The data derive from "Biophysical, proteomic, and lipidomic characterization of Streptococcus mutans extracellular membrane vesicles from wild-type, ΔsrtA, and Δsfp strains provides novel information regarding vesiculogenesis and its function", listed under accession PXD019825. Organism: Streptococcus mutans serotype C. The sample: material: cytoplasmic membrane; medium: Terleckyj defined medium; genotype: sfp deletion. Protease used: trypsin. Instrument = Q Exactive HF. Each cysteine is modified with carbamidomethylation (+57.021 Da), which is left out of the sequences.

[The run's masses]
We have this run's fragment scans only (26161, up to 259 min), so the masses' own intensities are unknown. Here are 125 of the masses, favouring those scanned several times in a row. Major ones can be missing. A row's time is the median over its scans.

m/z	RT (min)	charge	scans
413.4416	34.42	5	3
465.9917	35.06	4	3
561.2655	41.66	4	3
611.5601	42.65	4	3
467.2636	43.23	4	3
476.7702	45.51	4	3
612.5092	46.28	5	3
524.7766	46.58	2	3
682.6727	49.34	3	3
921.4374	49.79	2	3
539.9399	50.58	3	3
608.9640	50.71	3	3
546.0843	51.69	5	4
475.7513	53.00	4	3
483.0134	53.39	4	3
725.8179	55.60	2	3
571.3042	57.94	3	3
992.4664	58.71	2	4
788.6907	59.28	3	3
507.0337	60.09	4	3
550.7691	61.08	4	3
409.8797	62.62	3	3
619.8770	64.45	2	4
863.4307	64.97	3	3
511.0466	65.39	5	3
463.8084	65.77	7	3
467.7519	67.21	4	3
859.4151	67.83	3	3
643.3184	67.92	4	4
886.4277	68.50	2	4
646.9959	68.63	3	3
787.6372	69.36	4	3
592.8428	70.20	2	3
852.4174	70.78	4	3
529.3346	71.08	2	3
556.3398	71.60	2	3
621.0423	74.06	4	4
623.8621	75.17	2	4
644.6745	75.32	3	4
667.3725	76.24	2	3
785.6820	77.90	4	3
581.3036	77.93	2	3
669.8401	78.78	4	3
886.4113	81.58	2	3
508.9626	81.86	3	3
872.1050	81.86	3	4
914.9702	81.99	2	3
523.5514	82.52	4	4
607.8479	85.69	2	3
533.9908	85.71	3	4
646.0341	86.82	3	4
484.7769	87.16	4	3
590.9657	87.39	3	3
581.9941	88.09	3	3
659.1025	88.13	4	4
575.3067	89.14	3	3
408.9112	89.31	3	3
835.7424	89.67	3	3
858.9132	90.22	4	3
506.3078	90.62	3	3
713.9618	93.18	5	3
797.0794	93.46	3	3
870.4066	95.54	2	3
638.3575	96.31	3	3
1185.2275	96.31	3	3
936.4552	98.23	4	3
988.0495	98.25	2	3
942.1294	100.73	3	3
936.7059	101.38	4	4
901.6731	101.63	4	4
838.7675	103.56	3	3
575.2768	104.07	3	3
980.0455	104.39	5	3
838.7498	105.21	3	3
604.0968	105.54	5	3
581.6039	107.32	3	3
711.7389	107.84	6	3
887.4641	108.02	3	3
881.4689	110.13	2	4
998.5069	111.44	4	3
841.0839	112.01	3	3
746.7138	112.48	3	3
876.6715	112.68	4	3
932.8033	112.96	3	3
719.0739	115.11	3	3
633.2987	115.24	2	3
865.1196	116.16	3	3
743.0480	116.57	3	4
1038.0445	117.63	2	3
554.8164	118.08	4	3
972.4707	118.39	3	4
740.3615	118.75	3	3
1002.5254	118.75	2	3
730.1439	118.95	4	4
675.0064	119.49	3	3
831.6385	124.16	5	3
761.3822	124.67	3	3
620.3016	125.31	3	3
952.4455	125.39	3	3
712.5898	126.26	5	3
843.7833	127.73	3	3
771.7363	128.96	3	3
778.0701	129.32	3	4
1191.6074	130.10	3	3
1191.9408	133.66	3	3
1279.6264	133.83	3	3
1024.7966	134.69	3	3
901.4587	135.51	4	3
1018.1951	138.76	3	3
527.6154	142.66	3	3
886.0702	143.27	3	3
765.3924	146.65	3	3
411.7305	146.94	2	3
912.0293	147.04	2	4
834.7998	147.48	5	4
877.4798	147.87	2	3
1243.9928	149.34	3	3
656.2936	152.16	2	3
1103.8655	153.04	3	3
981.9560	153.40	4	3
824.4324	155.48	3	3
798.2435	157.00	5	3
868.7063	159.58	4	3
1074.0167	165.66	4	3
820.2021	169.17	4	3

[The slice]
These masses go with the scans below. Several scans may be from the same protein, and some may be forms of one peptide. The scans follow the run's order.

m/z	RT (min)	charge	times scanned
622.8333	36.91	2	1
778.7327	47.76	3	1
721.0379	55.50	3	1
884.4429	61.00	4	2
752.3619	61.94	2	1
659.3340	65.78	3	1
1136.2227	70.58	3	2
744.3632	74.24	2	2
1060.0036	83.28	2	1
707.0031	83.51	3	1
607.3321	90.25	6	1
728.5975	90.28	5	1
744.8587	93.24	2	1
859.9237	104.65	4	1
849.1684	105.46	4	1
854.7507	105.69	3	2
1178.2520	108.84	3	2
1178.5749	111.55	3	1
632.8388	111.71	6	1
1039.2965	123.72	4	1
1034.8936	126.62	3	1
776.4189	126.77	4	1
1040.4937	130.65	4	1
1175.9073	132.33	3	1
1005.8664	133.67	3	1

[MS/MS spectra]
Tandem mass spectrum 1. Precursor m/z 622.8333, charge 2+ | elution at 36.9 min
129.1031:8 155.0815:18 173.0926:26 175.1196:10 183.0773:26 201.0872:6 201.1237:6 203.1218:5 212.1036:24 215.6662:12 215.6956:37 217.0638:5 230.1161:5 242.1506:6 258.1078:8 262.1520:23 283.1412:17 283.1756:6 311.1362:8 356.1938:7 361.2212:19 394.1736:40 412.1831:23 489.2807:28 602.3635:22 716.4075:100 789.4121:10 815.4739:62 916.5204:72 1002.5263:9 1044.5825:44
Possible sequences:
1. EAGATVNLQVSR [99%]
Labelled peaks:
129.1031 8 none
155.0815 18 none
173.0926 26 a2
175.1196 10 y1
183.0773 26 b2-18
201.0872 6 b2
201.1237 6 int(TV)
203.1218 5 none
212.1036 24 none
215.6662 12 none
215.6956 37 none
217.0638 5 none
230.1161 5 a3
242.1506 6 int(LQ)
258.1078 8 b3
262.1520 23 y2
283.1412 17 none
283.1756 6 none
311.1362 8 b4-18
356.1938 7 int(NLQ)
361.2212 19 y3
394.1736 40 none
412.1831 23 b5-18
489.2807 28 y4
602.3635 22 y5
716.4075 100 y6
789.4121 10 none
815.4739 62 y7
916.5204 72 y8
1002.5263 9 none
1044.5825 44 y10

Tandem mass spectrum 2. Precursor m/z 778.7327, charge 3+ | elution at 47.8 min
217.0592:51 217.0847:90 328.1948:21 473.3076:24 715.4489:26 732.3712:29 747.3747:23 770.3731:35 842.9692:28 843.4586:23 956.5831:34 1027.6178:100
Possible sequences:
1. GGLGAM(+15.99)M(+15.99)GTSQANVAQINKLNVK [60%]
Labelled peaks:
217.0592 51 none
217.0847 90 none
328.1948 21 none
473.3076 24 y4
715.4489 26 y6
732.3712 29 none
747.3747 23 none
770.3731 35 none
842.9692 28 y16^2+
843.4586 23 none
956.5831 34 y8
1027.6178 100 y9

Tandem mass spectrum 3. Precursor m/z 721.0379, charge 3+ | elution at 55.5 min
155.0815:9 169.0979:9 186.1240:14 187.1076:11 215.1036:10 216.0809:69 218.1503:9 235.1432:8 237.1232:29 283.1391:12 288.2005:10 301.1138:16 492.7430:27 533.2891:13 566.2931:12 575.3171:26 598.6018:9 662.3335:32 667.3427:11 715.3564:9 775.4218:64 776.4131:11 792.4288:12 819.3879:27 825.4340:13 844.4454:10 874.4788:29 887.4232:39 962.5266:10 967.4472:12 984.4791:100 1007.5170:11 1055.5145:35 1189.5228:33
Possible sequences:
1. GKGITSQTADNDVVIESDLAK [90%]
Labelled peaks:
155.0815 9 none
169.0979 9 b2-17
186.1240 14 b2
187.1076 11 none
215.1036 10 none
216.0809 69 none
218.1503 9 y2
235.1432 8 none
237.1232 29 none
283.1391 12 none
288.2005 10 none
301.1138 16 int(ADN)
492.7430 27 none
533.2891 13 y5
566.2931 12 none
575.3171 26 none
598.6018 9 none
662.3335 32 y6
667.3427 11 none
715.3564 9 parent-17^3+
775.4218 64 y7
776.4131 11 none
792.4288 12 none
819.3879 27 none
825.4340 13 none
844.4454 10 b9
874.4788 29 y8
887.4232 39 none
962.5266 10 none
967.4472 12 none
984.4791 100 none
1007.5170 11 none
1055.5145 35 b11-18
1189.5228 33 none

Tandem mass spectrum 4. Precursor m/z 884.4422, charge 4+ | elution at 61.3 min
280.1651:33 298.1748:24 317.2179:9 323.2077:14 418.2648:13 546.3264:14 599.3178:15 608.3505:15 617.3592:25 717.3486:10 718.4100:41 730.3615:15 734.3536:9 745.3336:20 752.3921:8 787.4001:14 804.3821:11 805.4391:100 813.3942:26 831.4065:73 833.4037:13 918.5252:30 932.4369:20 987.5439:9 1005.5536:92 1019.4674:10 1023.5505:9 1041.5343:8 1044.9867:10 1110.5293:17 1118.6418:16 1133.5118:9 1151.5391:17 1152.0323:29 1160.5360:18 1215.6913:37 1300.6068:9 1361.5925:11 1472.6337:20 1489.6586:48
Possible sequences:
1. KAQQSSSSQSNNNQPPKFEMTPISLSTAQTVAK [99%]
Labelled peaks:
280.1651 33 int(PIS-18)
298.1748 24 int(PIS)
317.2179 9 y3
323.2077 14 int(PPK)
418.2648 13 y4
546.3264 14 y5
599.3178 15 int(PPKFE)
608.3505 15 y12^2+
617.3592 25 y6
717.3486 10 b7
718.4100 41 y7
730.3615 15 int(PPKFEM)
734.3536 9 int(PKFEMT)
745.3336 20 b14^2+
752.3921 8 none
787.4001 14 none
804.3821 11 b8
805.4391 100 y8
813.3942 26 none
831.4065 73 none
833.4037 13 none
918.5252 30 y9
932.4369 20 b9
987.5439 9 y10-18
1005.5536 92 y10
1019.4674 10 b10
1023.5505 9 y19^2+
1041.5343 8 none
1044.9867 10 none
1110.5293 17 none
1118.6418 16 y11
1133.5118 9 b11
1151.5391 17 b21-18^2+
1152.0323 29 b21-17^2+
1160.5360 18 b21^2+
1215.6913 37 y12
1300.6068 9 b24-17^2+
1361.5925 11 b13
1472.6337 20 b14-17
1489.6586 48 b14

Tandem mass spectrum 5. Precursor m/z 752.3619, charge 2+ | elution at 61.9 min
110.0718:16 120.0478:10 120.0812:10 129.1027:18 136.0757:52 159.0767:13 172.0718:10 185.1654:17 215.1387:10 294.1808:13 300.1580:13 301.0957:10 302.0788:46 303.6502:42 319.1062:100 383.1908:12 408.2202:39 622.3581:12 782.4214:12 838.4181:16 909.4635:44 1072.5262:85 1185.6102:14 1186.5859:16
Possible sequences:
1. NGM(+15.99)IYATDTLNFK [99%]
Labelled peaks:
110.0718 16 none
120.0478 10 none
120.0812 10 imm(F)
129.1027 18 y1-18
136.0757 52 imm(Y)
159.0767 13 none
172.0718 10 b2
185.1654 17 none
215.1387 10 int(TL)
294.1808 13 y2
300.1580 13 none
301.0957 10 b3-18
302.0788 46 b3-17
303.6502 42 none
319.1062 100 b3
383.1908 12 none
408.2202 39 y3
622.3581 12 y5
782.4214 12 none
838.4181 16 y7
909.4635 44 y8
1072.5262 85 y9
1185.6102 14 y10
1186.5859 16 none

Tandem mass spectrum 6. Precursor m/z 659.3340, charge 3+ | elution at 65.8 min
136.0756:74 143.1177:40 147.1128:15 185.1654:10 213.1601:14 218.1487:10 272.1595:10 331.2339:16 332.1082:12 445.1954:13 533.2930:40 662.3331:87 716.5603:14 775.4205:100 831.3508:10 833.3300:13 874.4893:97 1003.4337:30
Compared with scan 3, this peptide measures about 185.11 Da lighter. Shared peaks include scan 3's y2, y5, y6, y7 and y8.
Possible sequences:
1. GITSQTADNDVVIESDLAK [99%]
Labelled peaks:
136.0756 74 none
143.1177 40 a2
147.1128 15 y1
185.1654 10 int(VI-28)
213.1601 14 int(VI)
218.1487 10 y2
272.1595 10 b3
331.2339 16 y3
332.1082 12 int(ESD)
445.1954 13 int(IESD)
533.2930 40 y5
662.3331 87 y6
716.5603 14 none
775.4205 100 y7
831.3508 10 none
833.3300 13 none
874.4893 97 y8
1003.4337 30 b10

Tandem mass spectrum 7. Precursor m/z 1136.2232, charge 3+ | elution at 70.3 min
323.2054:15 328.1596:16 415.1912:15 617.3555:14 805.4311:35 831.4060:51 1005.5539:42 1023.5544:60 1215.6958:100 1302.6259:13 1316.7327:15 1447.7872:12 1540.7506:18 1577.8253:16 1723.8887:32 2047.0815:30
Compared with scan 4, this peptide measures about 128.09 Da lighter. The peaks in common include that scan's y6, y8, y10, y12 and y19^2+.
Possible sequences:
1. AQQSSSSQSNNNQPPKFEMTPISLSTAQTVAK [90%]
Labelled peaks:
323.2054 15 int(PPK)
328.1596 16 b3
415.1912 15 b4
617.3555 14 y6
805.4311 35 y8
831.4060 51 none
1005.5539 42 y10
1023.5544 60 y19^2+
1215.6958 100 y12
1302.6259 13 none
1316.7327 15 y13
1447.7872 12 y14
1540.7506 18 none
1577.8253 16 none
1723.8887 32 y16
2047.0815 30 none

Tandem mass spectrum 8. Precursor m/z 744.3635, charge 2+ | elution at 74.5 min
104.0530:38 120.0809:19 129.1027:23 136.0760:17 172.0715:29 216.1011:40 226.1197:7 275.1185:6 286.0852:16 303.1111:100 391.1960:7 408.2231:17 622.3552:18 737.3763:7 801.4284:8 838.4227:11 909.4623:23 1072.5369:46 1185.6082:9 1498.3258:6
Compared with scan 5, the neutral mass is about 16.00 Da lighter. The peaks in common include scan 5's b2, y3, y5, y7, y8, y9 and y10. Shifted by that mass: scan 5's b3 to 303.11.
Possible sequences:
1. NGMIYATDTLNFK [99%]
Labelled peaks:
104.0530 38 imm(M)
120.0809 19 imm(F)
129.1027 23 y1-18
136.0760 17 imm(Y)
172.0715 29 b2
216.1011 40 none
226.1197 7 none
275.1185 6 a3
286.0852 16 b3-17
303.1111 100 b3
391.1960 7 y3-17
408.2231 17 y3
622.3552 18 y5
737.3763 7 y6
801.4284 8 none
838.4227 11 y7
909.4623 23 y8
1072.5369 46 y9
1185.6082 9 y10
1498.3258 6 none

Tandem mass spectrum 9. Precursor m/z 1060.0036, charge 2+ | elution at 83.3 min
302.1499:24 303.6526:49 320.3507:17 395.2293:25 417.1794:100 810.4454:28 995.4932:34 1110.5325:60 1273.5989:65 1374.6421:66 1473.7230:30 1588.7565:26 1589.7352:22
Possible sequences:
1. AASPGFDVTYDNATNTVTFK [90%]
Labelled peaks:
302.1499 24 int(PGF)
303.6526 49 none
320.3507 17 none
395.2293 25 y3
417.1794 100 int(PGFD)
810.4454 28 y7
995.4932 34 none
1110.5325 60 y10
1273.5989 65 y11
1374.6421 66 y12
1473.7230 30 y13
1588.7565 26 y14
1589.7352 22 none

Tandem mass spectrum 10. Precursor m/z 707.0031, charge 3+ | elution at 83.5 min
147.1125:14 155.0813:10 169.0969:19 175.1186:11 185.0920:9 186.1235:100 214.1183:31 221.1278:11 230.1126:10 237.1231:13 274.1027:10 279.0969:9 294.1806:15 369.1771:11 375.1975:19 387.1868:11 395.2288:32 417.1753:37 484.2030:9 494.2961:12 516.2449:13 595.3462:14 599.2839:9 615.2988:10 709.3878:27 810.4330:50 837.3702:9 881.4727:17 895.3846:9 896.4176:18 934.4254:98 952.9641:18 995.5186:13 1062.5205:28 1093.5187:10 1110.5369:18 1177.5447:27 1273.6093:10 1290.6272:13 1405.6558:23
The same neutral mass as scan 9, in a different charge state and at about the same time. Shared peaks include that scan's y3, y7, y10 and y11.
Possible sequences:
1. AASPGFDVTYDNATNTVTFK [99%]
Labelled peaks:
147.1125 14 y1
155.0813 10 none
169.0969 19 none
175.1186 11 none
185.0920 9 none
186.1235 100 none
214.1183 31 none
221.1278 11 none
230.1126 10 b3
237.1231 13 none
274.1027 10 none
279.0969 9 none
294.1806 15 y2
369.1771 11 none
375.1975 19 none
387.1868 11 none
395.2288 32 y3
417.1753 37 int(PGFD)
484.2030 9 none
494.2961 12 y4
516.2449 13 int(PGFDV)
595.3462 14 y5
599.2839 9 none
615.2988 10 none
709.3878 27 y6
810.4330 50 y7
837.3702 9 none
881.4727 17 y8
895.3846 9 none
896.4176 18 none
934.4254 98 none
952.9641 18 none
995.5186 13 y9
1062.5205 28 none
1093.5187 10 y10-17
1110.5369 18 y10
1177.5447 27 none
1273.6093 10 y11
1290.6272 13 none
1405.6558 23 none

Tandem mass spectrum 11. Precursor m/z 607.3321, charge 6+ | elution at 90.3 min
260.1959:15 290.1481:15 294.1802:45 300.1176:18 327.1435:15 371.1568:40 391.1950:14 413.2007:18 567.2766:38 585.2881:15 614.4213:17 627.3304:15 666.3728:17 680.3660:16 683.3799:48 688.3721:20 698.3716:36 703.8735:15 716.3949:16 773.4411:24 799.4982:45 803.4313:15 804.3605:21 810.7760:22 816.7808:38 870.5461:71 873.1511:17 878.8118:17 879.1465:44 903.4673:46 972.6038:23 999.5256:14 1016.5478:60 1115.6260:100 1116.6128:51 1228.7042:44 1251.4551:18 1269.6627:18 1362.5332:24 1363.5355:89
Possible sequences:
1. TIISETAFAASTQESRPILTGVHLVLTNHKEFK [90%]
Labelled peaks:
260.1959 15 none
290.1481 15 int(AFA)
294.1802 45 y2
300.1176 18 none
327.1435 15 none
371.1568 40 none
391.1950 14 int(TAFA)
413.2007 18 none
567.2766 38 none
585.2881 15 none
614.4213 17 none
627.3304 15 b6-18
666.3728 17 none
680.3660 16 none
683.3799 48 y11^2+
688.3721 20 y5
698.3716 36 b7-18
703.8735 15 none
716.3949 16 b7
773.4411 24 y20^3+
799.4982 45 none
803.4313 15 y14-17^2+
804.3605 21 none
810.7760 22 none
816.7808 38 none
870.5461 71 none
873.1511 17 none
878.8118 17 y23^3+
879.1465 44 y23^3+ isotope
903.4673 46 y7
972.6038 23 none
999.5256 14 y8-17
1016.5478 60 y8
1115.6260 100 y9
1116.6128 51 none
1228.7042 44 y10
1251.4551 18 none
1269.6627 18 none
1362.5332 24 none
1363.5355 89 none

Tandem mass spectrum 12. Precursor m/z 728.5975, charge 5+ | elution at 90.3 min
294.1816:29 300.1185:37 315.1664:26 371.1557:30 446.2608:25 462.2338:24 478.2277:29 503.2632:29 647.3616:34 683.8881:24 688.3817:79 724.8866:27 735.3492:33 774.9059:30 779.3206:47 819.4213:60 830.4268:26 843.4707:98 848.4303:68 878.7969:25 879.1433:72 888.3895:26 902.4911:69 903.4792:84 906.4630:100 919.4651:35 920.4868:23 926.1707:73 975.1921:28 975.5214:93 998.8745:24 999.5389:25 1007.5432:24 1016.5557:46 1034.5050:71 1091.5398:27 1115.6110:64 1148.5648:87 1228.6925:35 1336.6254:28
Same neutral mass as scan 11, in a different charge state and at about the same time. Shared peaks include that scan's y2, y5, y7, y8, y9 and y10.
Possible sequences:
1. TIISETAFAASTQESRPILTGVHLVLTNHKEFK [90%]
Labelled peaks:
294.1816 29 y2
300.1185 37 none
315.1664 26 none
371.1557 30 none
446.2608 25 none
462.2338 24 none
478.2277 29 none
503.2632 29 none
647.3616 34 none
683.8881 24 none
688.3817 79 y5
724.8866 27 none
735.3492 33 none
774.9059 30 none
779.3206 47 none
819.4213 60 none
830.4268 26 none
843.4707 98 none
848.4303 68 none
878.7969 25 none
879.1433 72 none
888.3895 26 none
902.4911 69 y24^3+
903.4792 84 y7
906.4630 100 none
919.4651 35 none
920.4868 23 none
926.1707 73 y25^3+
975.1921 28 y26^3+
975.5214 93 y26^3+ isotope
998.8745 24 y27^3+
999.5389 25 y8-17
1007.5432 24 none
1016.5557 46 y8
1034.5050 71 none
1091.5398 27 none
1115.6110 64 y9
1148.5648 87 none
1228.6925 35 y10
1336.6254 28 none
Probable second peptide in the scan: ADKFSWISTGGGASMELLEGK [z=3] - b3 315.17, y4 446.26, b4 462.23, y7 819.42, b7 848.43, y8 906.46, y11 1091.54, y12 1148.56

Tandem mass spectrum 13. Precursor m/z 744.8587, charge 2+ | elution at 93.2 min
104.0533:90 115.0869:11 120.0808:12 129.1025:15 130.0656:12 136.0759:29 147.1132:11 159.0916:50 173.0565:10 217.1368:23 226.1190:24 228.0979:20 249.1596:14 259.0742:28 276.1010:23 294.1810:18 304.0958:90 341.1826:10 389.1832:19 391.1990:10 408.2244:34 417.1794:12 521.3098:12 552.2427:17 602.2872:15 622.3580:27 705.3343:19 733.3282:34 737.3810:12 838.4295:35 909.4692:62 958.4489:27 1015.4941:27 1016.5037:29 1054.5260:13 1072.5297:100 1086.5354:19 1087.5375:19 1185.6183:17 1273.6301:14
Against scan 8, the neutral mass is about 0.99 Da heavier. Recurring here: scan 8's y3, y5, y6, y7, y8, y9 and y10. Shifted by that mass: that scan's b2 to 173.06, b3 to 304.10.
Possible sequences:
1. N(+0.98)GMIYATDTLNFK [98%]
Labelled peaks:
104.0533 90 imm(M)
115.0869 11 none
120.0808 12 imm(F)
129.1025 15 y1-18
130.0656 12 none
136.0759 29 imm(Y)
147.1132 11 y1
159.0916 50 none
173.0565 10 b2
217.1368 23 none
226.1190 24 none
228.0979 20 none
249.1596 14 none
259.0742 28 none
276.1010 23 a3
294.1810 18 y2
304.0958 90 b3
341.1826 10 none
389.1832 19 a4
391.1990 10 y3-17
408.2244 34 y3
417.1794 12 b4
521.3098 12 y4
552.2427 17 none
602.2872 15 none
622.3580 27 y5
705.3343 19 none
733.3282 34 none
737.3810 12 y6
838.4295 35 y7
909.4692 62 y8
958.4489 27 none
1015.4941 27 none
1016.5037 29 none
1054.5260 13 y9-18
1072.5297 100 y9
1086.5354 19 none
1087.5375 19 none
1185.6183 17 y10
1273.6301 14 none

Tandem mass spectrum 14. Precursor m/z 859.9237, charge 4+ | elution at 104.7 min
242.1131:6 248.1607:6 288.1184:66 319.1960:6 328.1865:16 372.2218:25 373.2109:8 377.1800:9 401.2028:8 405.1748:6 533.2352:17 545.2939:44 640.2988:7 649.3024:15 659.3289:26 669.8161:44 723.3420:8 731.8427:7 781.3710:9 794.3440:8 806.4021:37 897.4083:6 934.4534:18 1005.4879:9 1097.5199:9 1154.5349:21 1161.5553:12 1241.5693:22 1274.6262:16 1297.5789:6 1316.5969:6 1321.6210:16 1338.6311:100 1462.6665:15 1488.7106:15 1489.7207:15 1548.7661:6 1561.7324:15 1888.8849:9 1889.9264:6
Possible sequences:
1. TADLPAGRDETTSFVLVDPLPSGYQFNPEATK [90%]
Labelled peaks:
242.1131 6 int(PSG)
248.1607 6 y2
288.1184 66 b3
319.1960 6 y3
328.1865 16 int(LVD)
372.2218 25 none
373.2109 8 none
377.1800 9 none
401.2028 8 b4
405.1748 6 int(PSGY)
533.2352 17 int(PSGYQ)
545.2939 44 y5
640.2988 7 none
649.3024 15 b13-18^2+
659.3289 26 y6
669.8161 44 y12^2+
723.3420 8 b14-17^2+
731.8427 7 b14^2+
781.3710 9 b15^2+
794.3440 8 none
806.4021 37 y7
897.4083 6 none
934.4534 18 y8
1005.4879 9 none
1097.5199 9 y9
1154.5349 21 y10
1161.5553 12 b23-18^2+
1241.5693 22 y11
1274.6262 16 none
1297.5789 6 b13-18
1316.5969 6 none
1321.6210 16 y12-17
1338.6311 100 y12
1462.6665 15 b14
1488.7106 15 none
1489.7207 15 none
1548.7661 6 y14
1561.7324 15 b15
1888.8849 9 b18
1889.9264 6 none

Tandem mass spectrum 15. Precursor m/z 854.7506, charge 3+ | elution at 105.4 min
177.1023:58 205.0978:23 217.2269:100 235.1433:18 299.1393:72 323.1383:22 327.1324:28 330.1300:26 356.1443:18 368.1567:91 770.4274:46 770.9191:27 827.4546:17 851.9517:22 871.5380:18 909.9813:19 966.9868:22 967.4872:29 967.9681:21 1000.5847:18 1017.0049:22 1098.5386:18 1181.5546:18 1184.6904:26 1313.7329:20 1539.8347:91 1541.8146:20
Possible sequences:
1. GFYYVDDYPEEALELRQDLVK [90%]
Labelled peaks:
177.1023 58 a2
205.0978 23 b2
217.2269 100 none
235.1433 18 none
299.1393 72 int(YY-28)
323.1383 22 none
327.1324 28 int(YY)
330.1300 26 int(VDD)
356.1443 18 int(PEE)
368.1567 91 b3
770.4274 46 y13^2+
770.9191 27 none
827.4546 17 none
851.9517 22 y14^2+
871.5380 18 y7
909.9813 19 none
966.9868 22 y16^2+
967.4872 29 y16^2+ isotope
967.9681 21 none
1000.5847 18 y8
1017.0049 22 none
1098.5386 18 none
1181.5546 18 none
1184.6904 26 y10
1313.7329 20 y11
1539.8347 91 y13
1541.8146 20 none

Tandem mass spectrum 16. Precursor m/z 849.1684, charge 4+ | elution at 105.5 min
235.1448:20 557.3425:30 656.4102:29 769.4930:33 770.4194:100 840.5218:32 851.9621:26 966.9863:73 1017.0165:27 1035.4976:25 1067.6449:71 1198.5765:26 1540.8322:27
Possible sequences:
1. SSADTIQKGFYYVDDYPEEALELRQDLVK selected as M+1 [60%]
Labelled peaks:
235.1448 20 none
557.3425 30 y9^2+
656.4102 29 none
769.4930 33 none
770.4194 100 y13^2+
840.5218 32 none
851.9621 26 y14^2+
966.9863 73 y16^2+
1017.0165 27 none
1035.4976 25 b10
1067.6449 71 none
1198.5765 26 b11
1540.8322 27 none

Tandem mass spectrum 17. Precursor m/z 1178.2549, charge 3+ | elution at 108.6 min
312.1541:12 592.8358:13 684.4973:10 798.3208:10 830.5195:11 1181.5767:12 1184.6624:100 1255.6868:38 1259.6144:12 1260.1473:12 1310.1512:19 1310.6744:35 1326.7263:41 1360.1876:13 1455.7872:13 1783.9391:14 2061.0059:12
Possible sequences:
1. ITDANGNEVTGVSVDNYTNLEAAPQEIRDVLSK [90%]
Labelled peaks:
312.1541 12 b3-18
592.8358 13 y10^2+
684.4973 10 none
798.3208 10 b8-17
830.5195 11 y7
1181.5767 12 y21^2+
1184.6624 100 y10
1255.6868 38 y11
1259.6144 12 y23^2+
1260.1473 12 none
1310.1512 19 y24^2+
1310.6744 35 none
1326.7263 41 y12
1360.1876 13 none
1455.7872 13 y13
1783.9391 14 y16
2061.0059 12 y18

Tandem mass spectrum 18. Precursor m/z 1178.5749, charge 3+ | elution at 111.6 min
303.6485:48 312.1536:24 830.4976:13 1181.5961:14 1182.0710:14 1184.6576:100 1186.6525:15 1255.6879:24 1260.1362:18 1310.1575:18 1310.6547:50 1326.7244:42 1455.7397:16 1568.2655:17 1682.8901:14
Possible sequences:
1. ITDAN(+0.98)GNEVTGVSVDNYTNLEAAPQEIRDVLSK [25%]
2. ITDANGNEVTGVSVDN(+0.98)YTNLEAAPQEIRDVLSK [20%]
3. ITDANGN(+0.98)EVTGVSVDNYTNLEAAPQEIRDVLSK [5%]
The doubt is over which residue is modified.
Labelled peaks, assuming the first:
303.6485 48 none
312.1536 24 b3-18
830.4976 13 y7
1181.5961 14 y21^2+
1182.0710 14 none
1184.6576 100 y10
1186.6525 15 none
1255.6879 24 y11
1260.1362 18 none
1310.1575 18 y24^2+
1310.6547 50 y24^2+ isotope
1326.7244 42 y12
1455.7397 16 y13
1568.2655 17 none
1682.8901 14 y15

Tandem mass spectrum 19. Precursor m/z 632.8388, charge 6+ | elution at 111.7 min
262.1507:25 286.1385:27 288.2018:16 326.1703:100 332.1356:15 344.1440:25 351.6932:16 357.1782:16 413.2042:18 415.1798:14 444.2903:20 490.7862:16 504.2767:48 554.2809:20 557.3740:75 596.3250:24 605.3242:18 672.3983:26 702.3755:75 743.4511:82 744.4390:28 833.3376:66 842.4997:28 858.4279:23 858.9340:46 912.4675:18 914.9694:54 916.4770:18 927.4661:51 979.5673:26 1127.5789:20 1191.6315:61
Possible sequences:
1. ALNELEKEISPLDLDAVIISHYHPDHVADLGVLR [90%]
Labelled peaks:
262.1507 25 none
286.1385 27 int(DAV)
288.2018 16 y2
326.1703 100 int(PLD)
332.1356 15 none
344.1440 25 int(DLD)
351.6932 16 none
357.1782 16 none
413.2042 18 none
415.1798 14 int(DLDA)
444.2903 20 y4
490.7862 16 none
504.2767 48 none
554.2809 20 int(PLDLD)
557.3740 75 y5
596.3250 24 y11^2+
605.3242 18 none
672.3983 26 y6
702.3755 75 none
743.4511 82 none
744.4390 28 none
833.3376 66 none
842.4997 28 y8
858.4279 23 y15^2+
858.9340 46 y15^2+ isotope
912.4675 18 none
914.9694 54 y16^2+
916.4770 18 none
927.4661 51 b8
979.5673 26 y9
1127.5789 20 b10
1191.6315 61 y11

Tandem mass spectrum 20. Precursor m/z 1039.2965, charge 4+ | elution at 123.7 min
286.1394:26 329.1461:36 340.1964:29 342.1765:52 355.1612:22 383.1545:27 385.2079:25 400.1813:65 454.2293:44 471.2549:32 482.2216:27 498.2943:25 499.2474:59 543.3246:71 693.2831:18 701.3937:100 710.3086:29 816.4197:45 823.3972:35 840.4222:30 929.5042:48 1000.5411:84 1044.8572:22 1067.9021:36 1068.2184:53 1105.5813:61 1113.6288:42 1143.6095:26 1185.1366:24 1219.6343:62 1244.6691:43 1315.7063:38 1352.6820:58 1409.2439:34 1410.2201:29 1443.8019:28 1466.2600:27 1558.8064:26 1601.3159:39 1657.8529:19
Possible sequences: none found

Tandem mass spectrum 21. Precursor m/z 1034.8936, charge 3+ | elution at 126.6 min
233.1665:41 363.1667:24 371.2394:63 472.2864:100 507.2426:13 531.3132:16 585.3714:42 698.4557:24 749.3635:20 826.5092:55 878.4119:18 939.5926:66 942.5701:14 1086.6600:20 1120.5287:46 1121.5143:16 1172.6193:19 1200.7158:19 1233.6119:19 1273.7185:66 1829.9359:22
Possible sequences:
1. FISPIRPFTLTPSDNSENFIQLITPVR [90%]
Labelled peaks:
233.1665 41 a2
363.1667 24 none
371.2394 63 y3
472.2864 100 y4
507.2426 13 none
531.3132 16 none
585.3714 42 y5
698.4557 24 y6
749.3635 20 none
826.5092 55 y7
878.4119 18 none
939.5926 66 y8
942.5701 14 none
1086.6600 20 y9
1120.5287 46 none
1121.5143 16 none
1172.6193 19 none
1200.7158 19 y10
1233.6119 19 none
1273.7185 66 b11
1829.9359 22 y16

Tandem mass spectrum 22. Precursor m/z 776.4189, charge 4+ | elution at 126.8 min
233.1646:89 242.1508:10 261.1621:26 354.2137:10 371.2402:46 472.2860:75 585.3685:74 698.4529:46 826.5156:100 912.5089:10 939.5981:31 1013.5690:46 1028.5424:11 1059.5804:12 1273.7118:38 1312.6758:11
The same neutral mass as scan 21, at another charge and at about the same time. Shared peaks include that scan's b11, y3, y4, y5, y6, y7 and y8.
Possible sequences:
1. FISPIRPFTLTPSDNSENFIQLITPVR [90%]
Labelled peaks:
233.1646 89 a2
242.1508 10 int(IQ)
261.1621 26 b2
354.2137 10 y3-17
371.2402 46 y3
472.2860 75 y4
585.3685 74 y5
698.4529 46 y6
826.5156 100 y7
912.5089 10 none
939.5981 31 y8
1013.5690 46 none
1028.5424 11 none
1059.5804 12 b9
1273.7118 38 b11
1312.6758 11 none

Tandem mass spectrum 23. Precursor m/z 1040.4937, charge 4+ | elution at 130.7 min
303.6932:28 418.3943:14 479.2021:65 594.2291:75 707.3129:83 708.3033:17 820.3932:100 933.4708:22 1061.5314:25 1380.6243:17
Possible sequences:
1. LTTLGCWGAYPYKDEGTTSYLLTGEDGFQLLIDCGSR selected as M+1 [60%]
Labelled peaks:
303.6932 28 none
418.3943 14 none
479.2021 65 y4
594.2291 75 y5
707.3129 83 y6
708.3033 17 none
820.3932 100 y7
933.4708 22 y8
1061.5314 25 y9
1380.6243 17 b25-18^2+

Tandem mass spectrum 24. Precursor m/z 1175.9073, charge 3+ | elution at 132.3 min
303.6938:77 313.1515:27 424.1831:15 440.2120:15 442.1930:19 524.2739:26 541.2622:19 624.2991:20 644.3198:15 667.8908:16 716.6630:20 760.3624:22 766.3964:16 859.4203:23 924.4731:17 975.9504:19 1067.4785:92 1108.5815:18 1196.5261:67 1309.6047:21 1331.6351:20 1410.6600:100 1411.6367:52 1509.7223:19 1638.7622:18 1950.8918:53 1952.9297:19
Possible sequences:
1. AGGVAEFQVTELEMIPQSEVTLEGEDLETFEK [90%]
Labelled peaks:
303.6938 77 none
313.1515 27 none
424.1831 15 none
440.2120 15 none
442.1930 19 int(PQSE)
524.2739 26 y4
541.2622 19 none
624.2991 20 none
644.3198 15 none
667.8908 16 none
716.6630 20 none
760.3624 22 b8
766.3964 16 y6
859.4203 23 b9
924.4731 17 none
975.9504 19 y17^2+
1067.4785 92 y9
1108.5815 18 none
1196.5261 67 y10
1309.6047 21 y11
1331.6351 20 b13
1410.6600 100 y12
1411.6367 52 none
1509.7223 19 y13
1638.7622 18 y14
1950.8918 53 y17
1952.9297 19 none

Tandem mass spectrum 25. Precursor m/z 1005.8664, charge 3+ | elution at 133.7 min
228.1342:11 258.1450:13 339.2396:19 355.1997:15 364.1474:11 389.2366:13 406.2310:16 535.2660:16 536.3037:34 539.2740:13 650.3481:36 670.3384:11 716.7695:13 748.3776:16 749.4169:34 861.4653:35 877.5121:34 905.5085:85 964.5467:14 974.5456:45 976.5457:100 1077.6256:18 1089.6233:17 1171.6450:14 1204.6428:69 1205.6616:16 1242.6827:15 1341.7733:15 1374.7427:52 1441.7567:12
Possible sequences:
1. GLTTPGMTVSLLNIDQDGNLLLNVETGTK selected as M+1 [55%]
Labelled peaks:
228.1342 11 none
258.1450 13 none
339.2396 19 none
355.1997 15 b4-18
364.1474 11 none
389.2366 13 none
406.2310 16 y4
535.2660 16 y5
536.3037 34 none
539.2740 13 none
650.3481 36 none
670.3384 11 none
716.7695 13 none
748.3776 16 y7
749.4169 34 none
861.4653 35 y8
877.5121 34 none
905.5085 85 none
964.5467 14 none
974.5456 45 y9
976.5457 100 none
1077.6256 18 none
1089.6233 17 none
1171.6450 14 b12
1204.6428 69 none
1205.6616 16 none
1242.6827 15 none
1341.7733 15 none
1374.7427 52 none
1441.7567 12 none

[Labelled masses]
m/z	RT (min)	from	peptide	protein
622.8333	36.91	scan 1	EAGATVNLQVSR	ABC transporter permease (A0AAX1K4W8)
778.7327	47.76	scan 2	GGLGAM(+15.99)M(+15.99)GTSQANVAQINKLNVK (uncertain)	ABC transporter permease (A0AAX1K4W8), if the peptide is right
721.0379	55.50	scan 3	GKGITSQTADNDVVIESDLAK	ABC transporter permease (A0AAX1K4W8)
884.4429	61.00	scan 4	KAQQSSSSQSNNNQPPKFEMTPISLSTAQTVAK	ABC transporter permease (A0AAX1K4W8)
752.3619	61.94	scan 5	NGM(+15.99)IYATDTLNFK	pac
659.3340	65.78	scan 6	GITSQTADNDVVIESDLAK	ABC transporter permease (A0AAX1K4W8)
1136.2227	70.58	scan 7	AQQSSSSQSNNNQPPKFEMTPISLSTAQTVAK	ABC transporter permease (A0AAX1K4W8)
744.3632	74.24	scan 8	NGMIYATDTLNFK	pac
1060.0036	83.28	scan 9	AASPGFDVTYDNATNTVTFK	pac (or a close relative)
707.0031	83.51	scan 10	AASPGFDVTYDNATNTVTFK	pac (or a close relative)
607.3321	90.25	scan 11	TIISETAFAASTQESRPILTGVHLVLTNHKEFK	dnaN
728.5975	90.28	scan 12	TIISETAFAASTQESRPILTGVHLVLTNHKEFK	dnaN
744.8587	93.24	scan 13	N(+0.98)GMIYATDTLNFK	pac
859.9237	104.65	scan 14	TADLPAGRDETTSFVLVDPLPSGYQFNPEATK	pac (or a close relative)
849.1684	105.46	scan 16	SSADTIQKGFYYVDDYPEEALELRQDLVK selected as M+1 (uncertain)	pac (or a close relative), if the peptide is right
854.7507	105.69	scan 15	GFYYVDDYPEEALELRQDLVK	pac (or a close relative)
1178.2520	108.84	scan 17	ITDANGNEVTGVSVDNYTNLEAAPQEIRDVLSK	pac (or a close relative)
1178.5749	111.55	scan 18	ITDAN(+0.98)GNEVTGVSVDNYTNLEAAPQEIRDVLSK (only a guess)	pac (or a close relative), if the peptide is right
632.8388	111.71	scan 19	ALNELEKEISPLDLDAVIISHYHPDHVADLGVLR	Metallo-beta-lactamase domain-containing protein (Q8DVZ0)
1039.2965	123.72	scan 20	unknown	-
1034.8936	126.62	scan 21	FISPIRPFTLTPSDNSENFIQLITPVR	dnaN
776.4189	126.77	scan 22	FISPIRPFTLTPSDNSENFIQLITPVR	dnaN
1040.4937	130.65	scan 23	LTTLGCWGAYPYKDEGTTSYLLTGEDGFQLLIDCGSR selected as M+1 (uncertain)	Metallo-beta-lactamase domain-containing protein (Q8DVZ0), if the peptide is right
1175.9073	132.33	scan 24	AGGVAEFQVTELEMIPQSEVTLEGEDLETFEK	SMU_1789c
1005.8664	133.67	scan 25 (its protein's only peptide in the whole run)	GLTTPGMTVSLLNIDQDGNLLLNVETGTK selected as M+1 (uncertain)	DUF6287 domain-containing protein (Q53UB4), if the peptide is right (rests on one peptide)

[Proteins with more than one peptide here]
- Scans 1, 3, 4, 6 and 7: 5 peptides of ABC transporter permease (IGS65_002785, A0AAX1K4W8). These scans cover residues 52-63, 69-101 and 182-202 of its 502 residues. Scan 2 may belong here too.
- Scans 5, 8, 9, 10, 13, 14, 15 and 17: 5 peptides of Major cell-surface adhesin PAc (pac, P11657). These scans cover residues 726-738, 1032-1083 and 1205-1258 of its 1565 residues. 4 of the peptides could also come from a close relative. Scans 16 and 18 may belong here too.
- Scans 11, 12, 21 and 22: 2 peptides of Beta sliding clamp (dnaN, A0AAX1K1D9). These scans cover residues 144-176 and 350-376 of its 378 residues.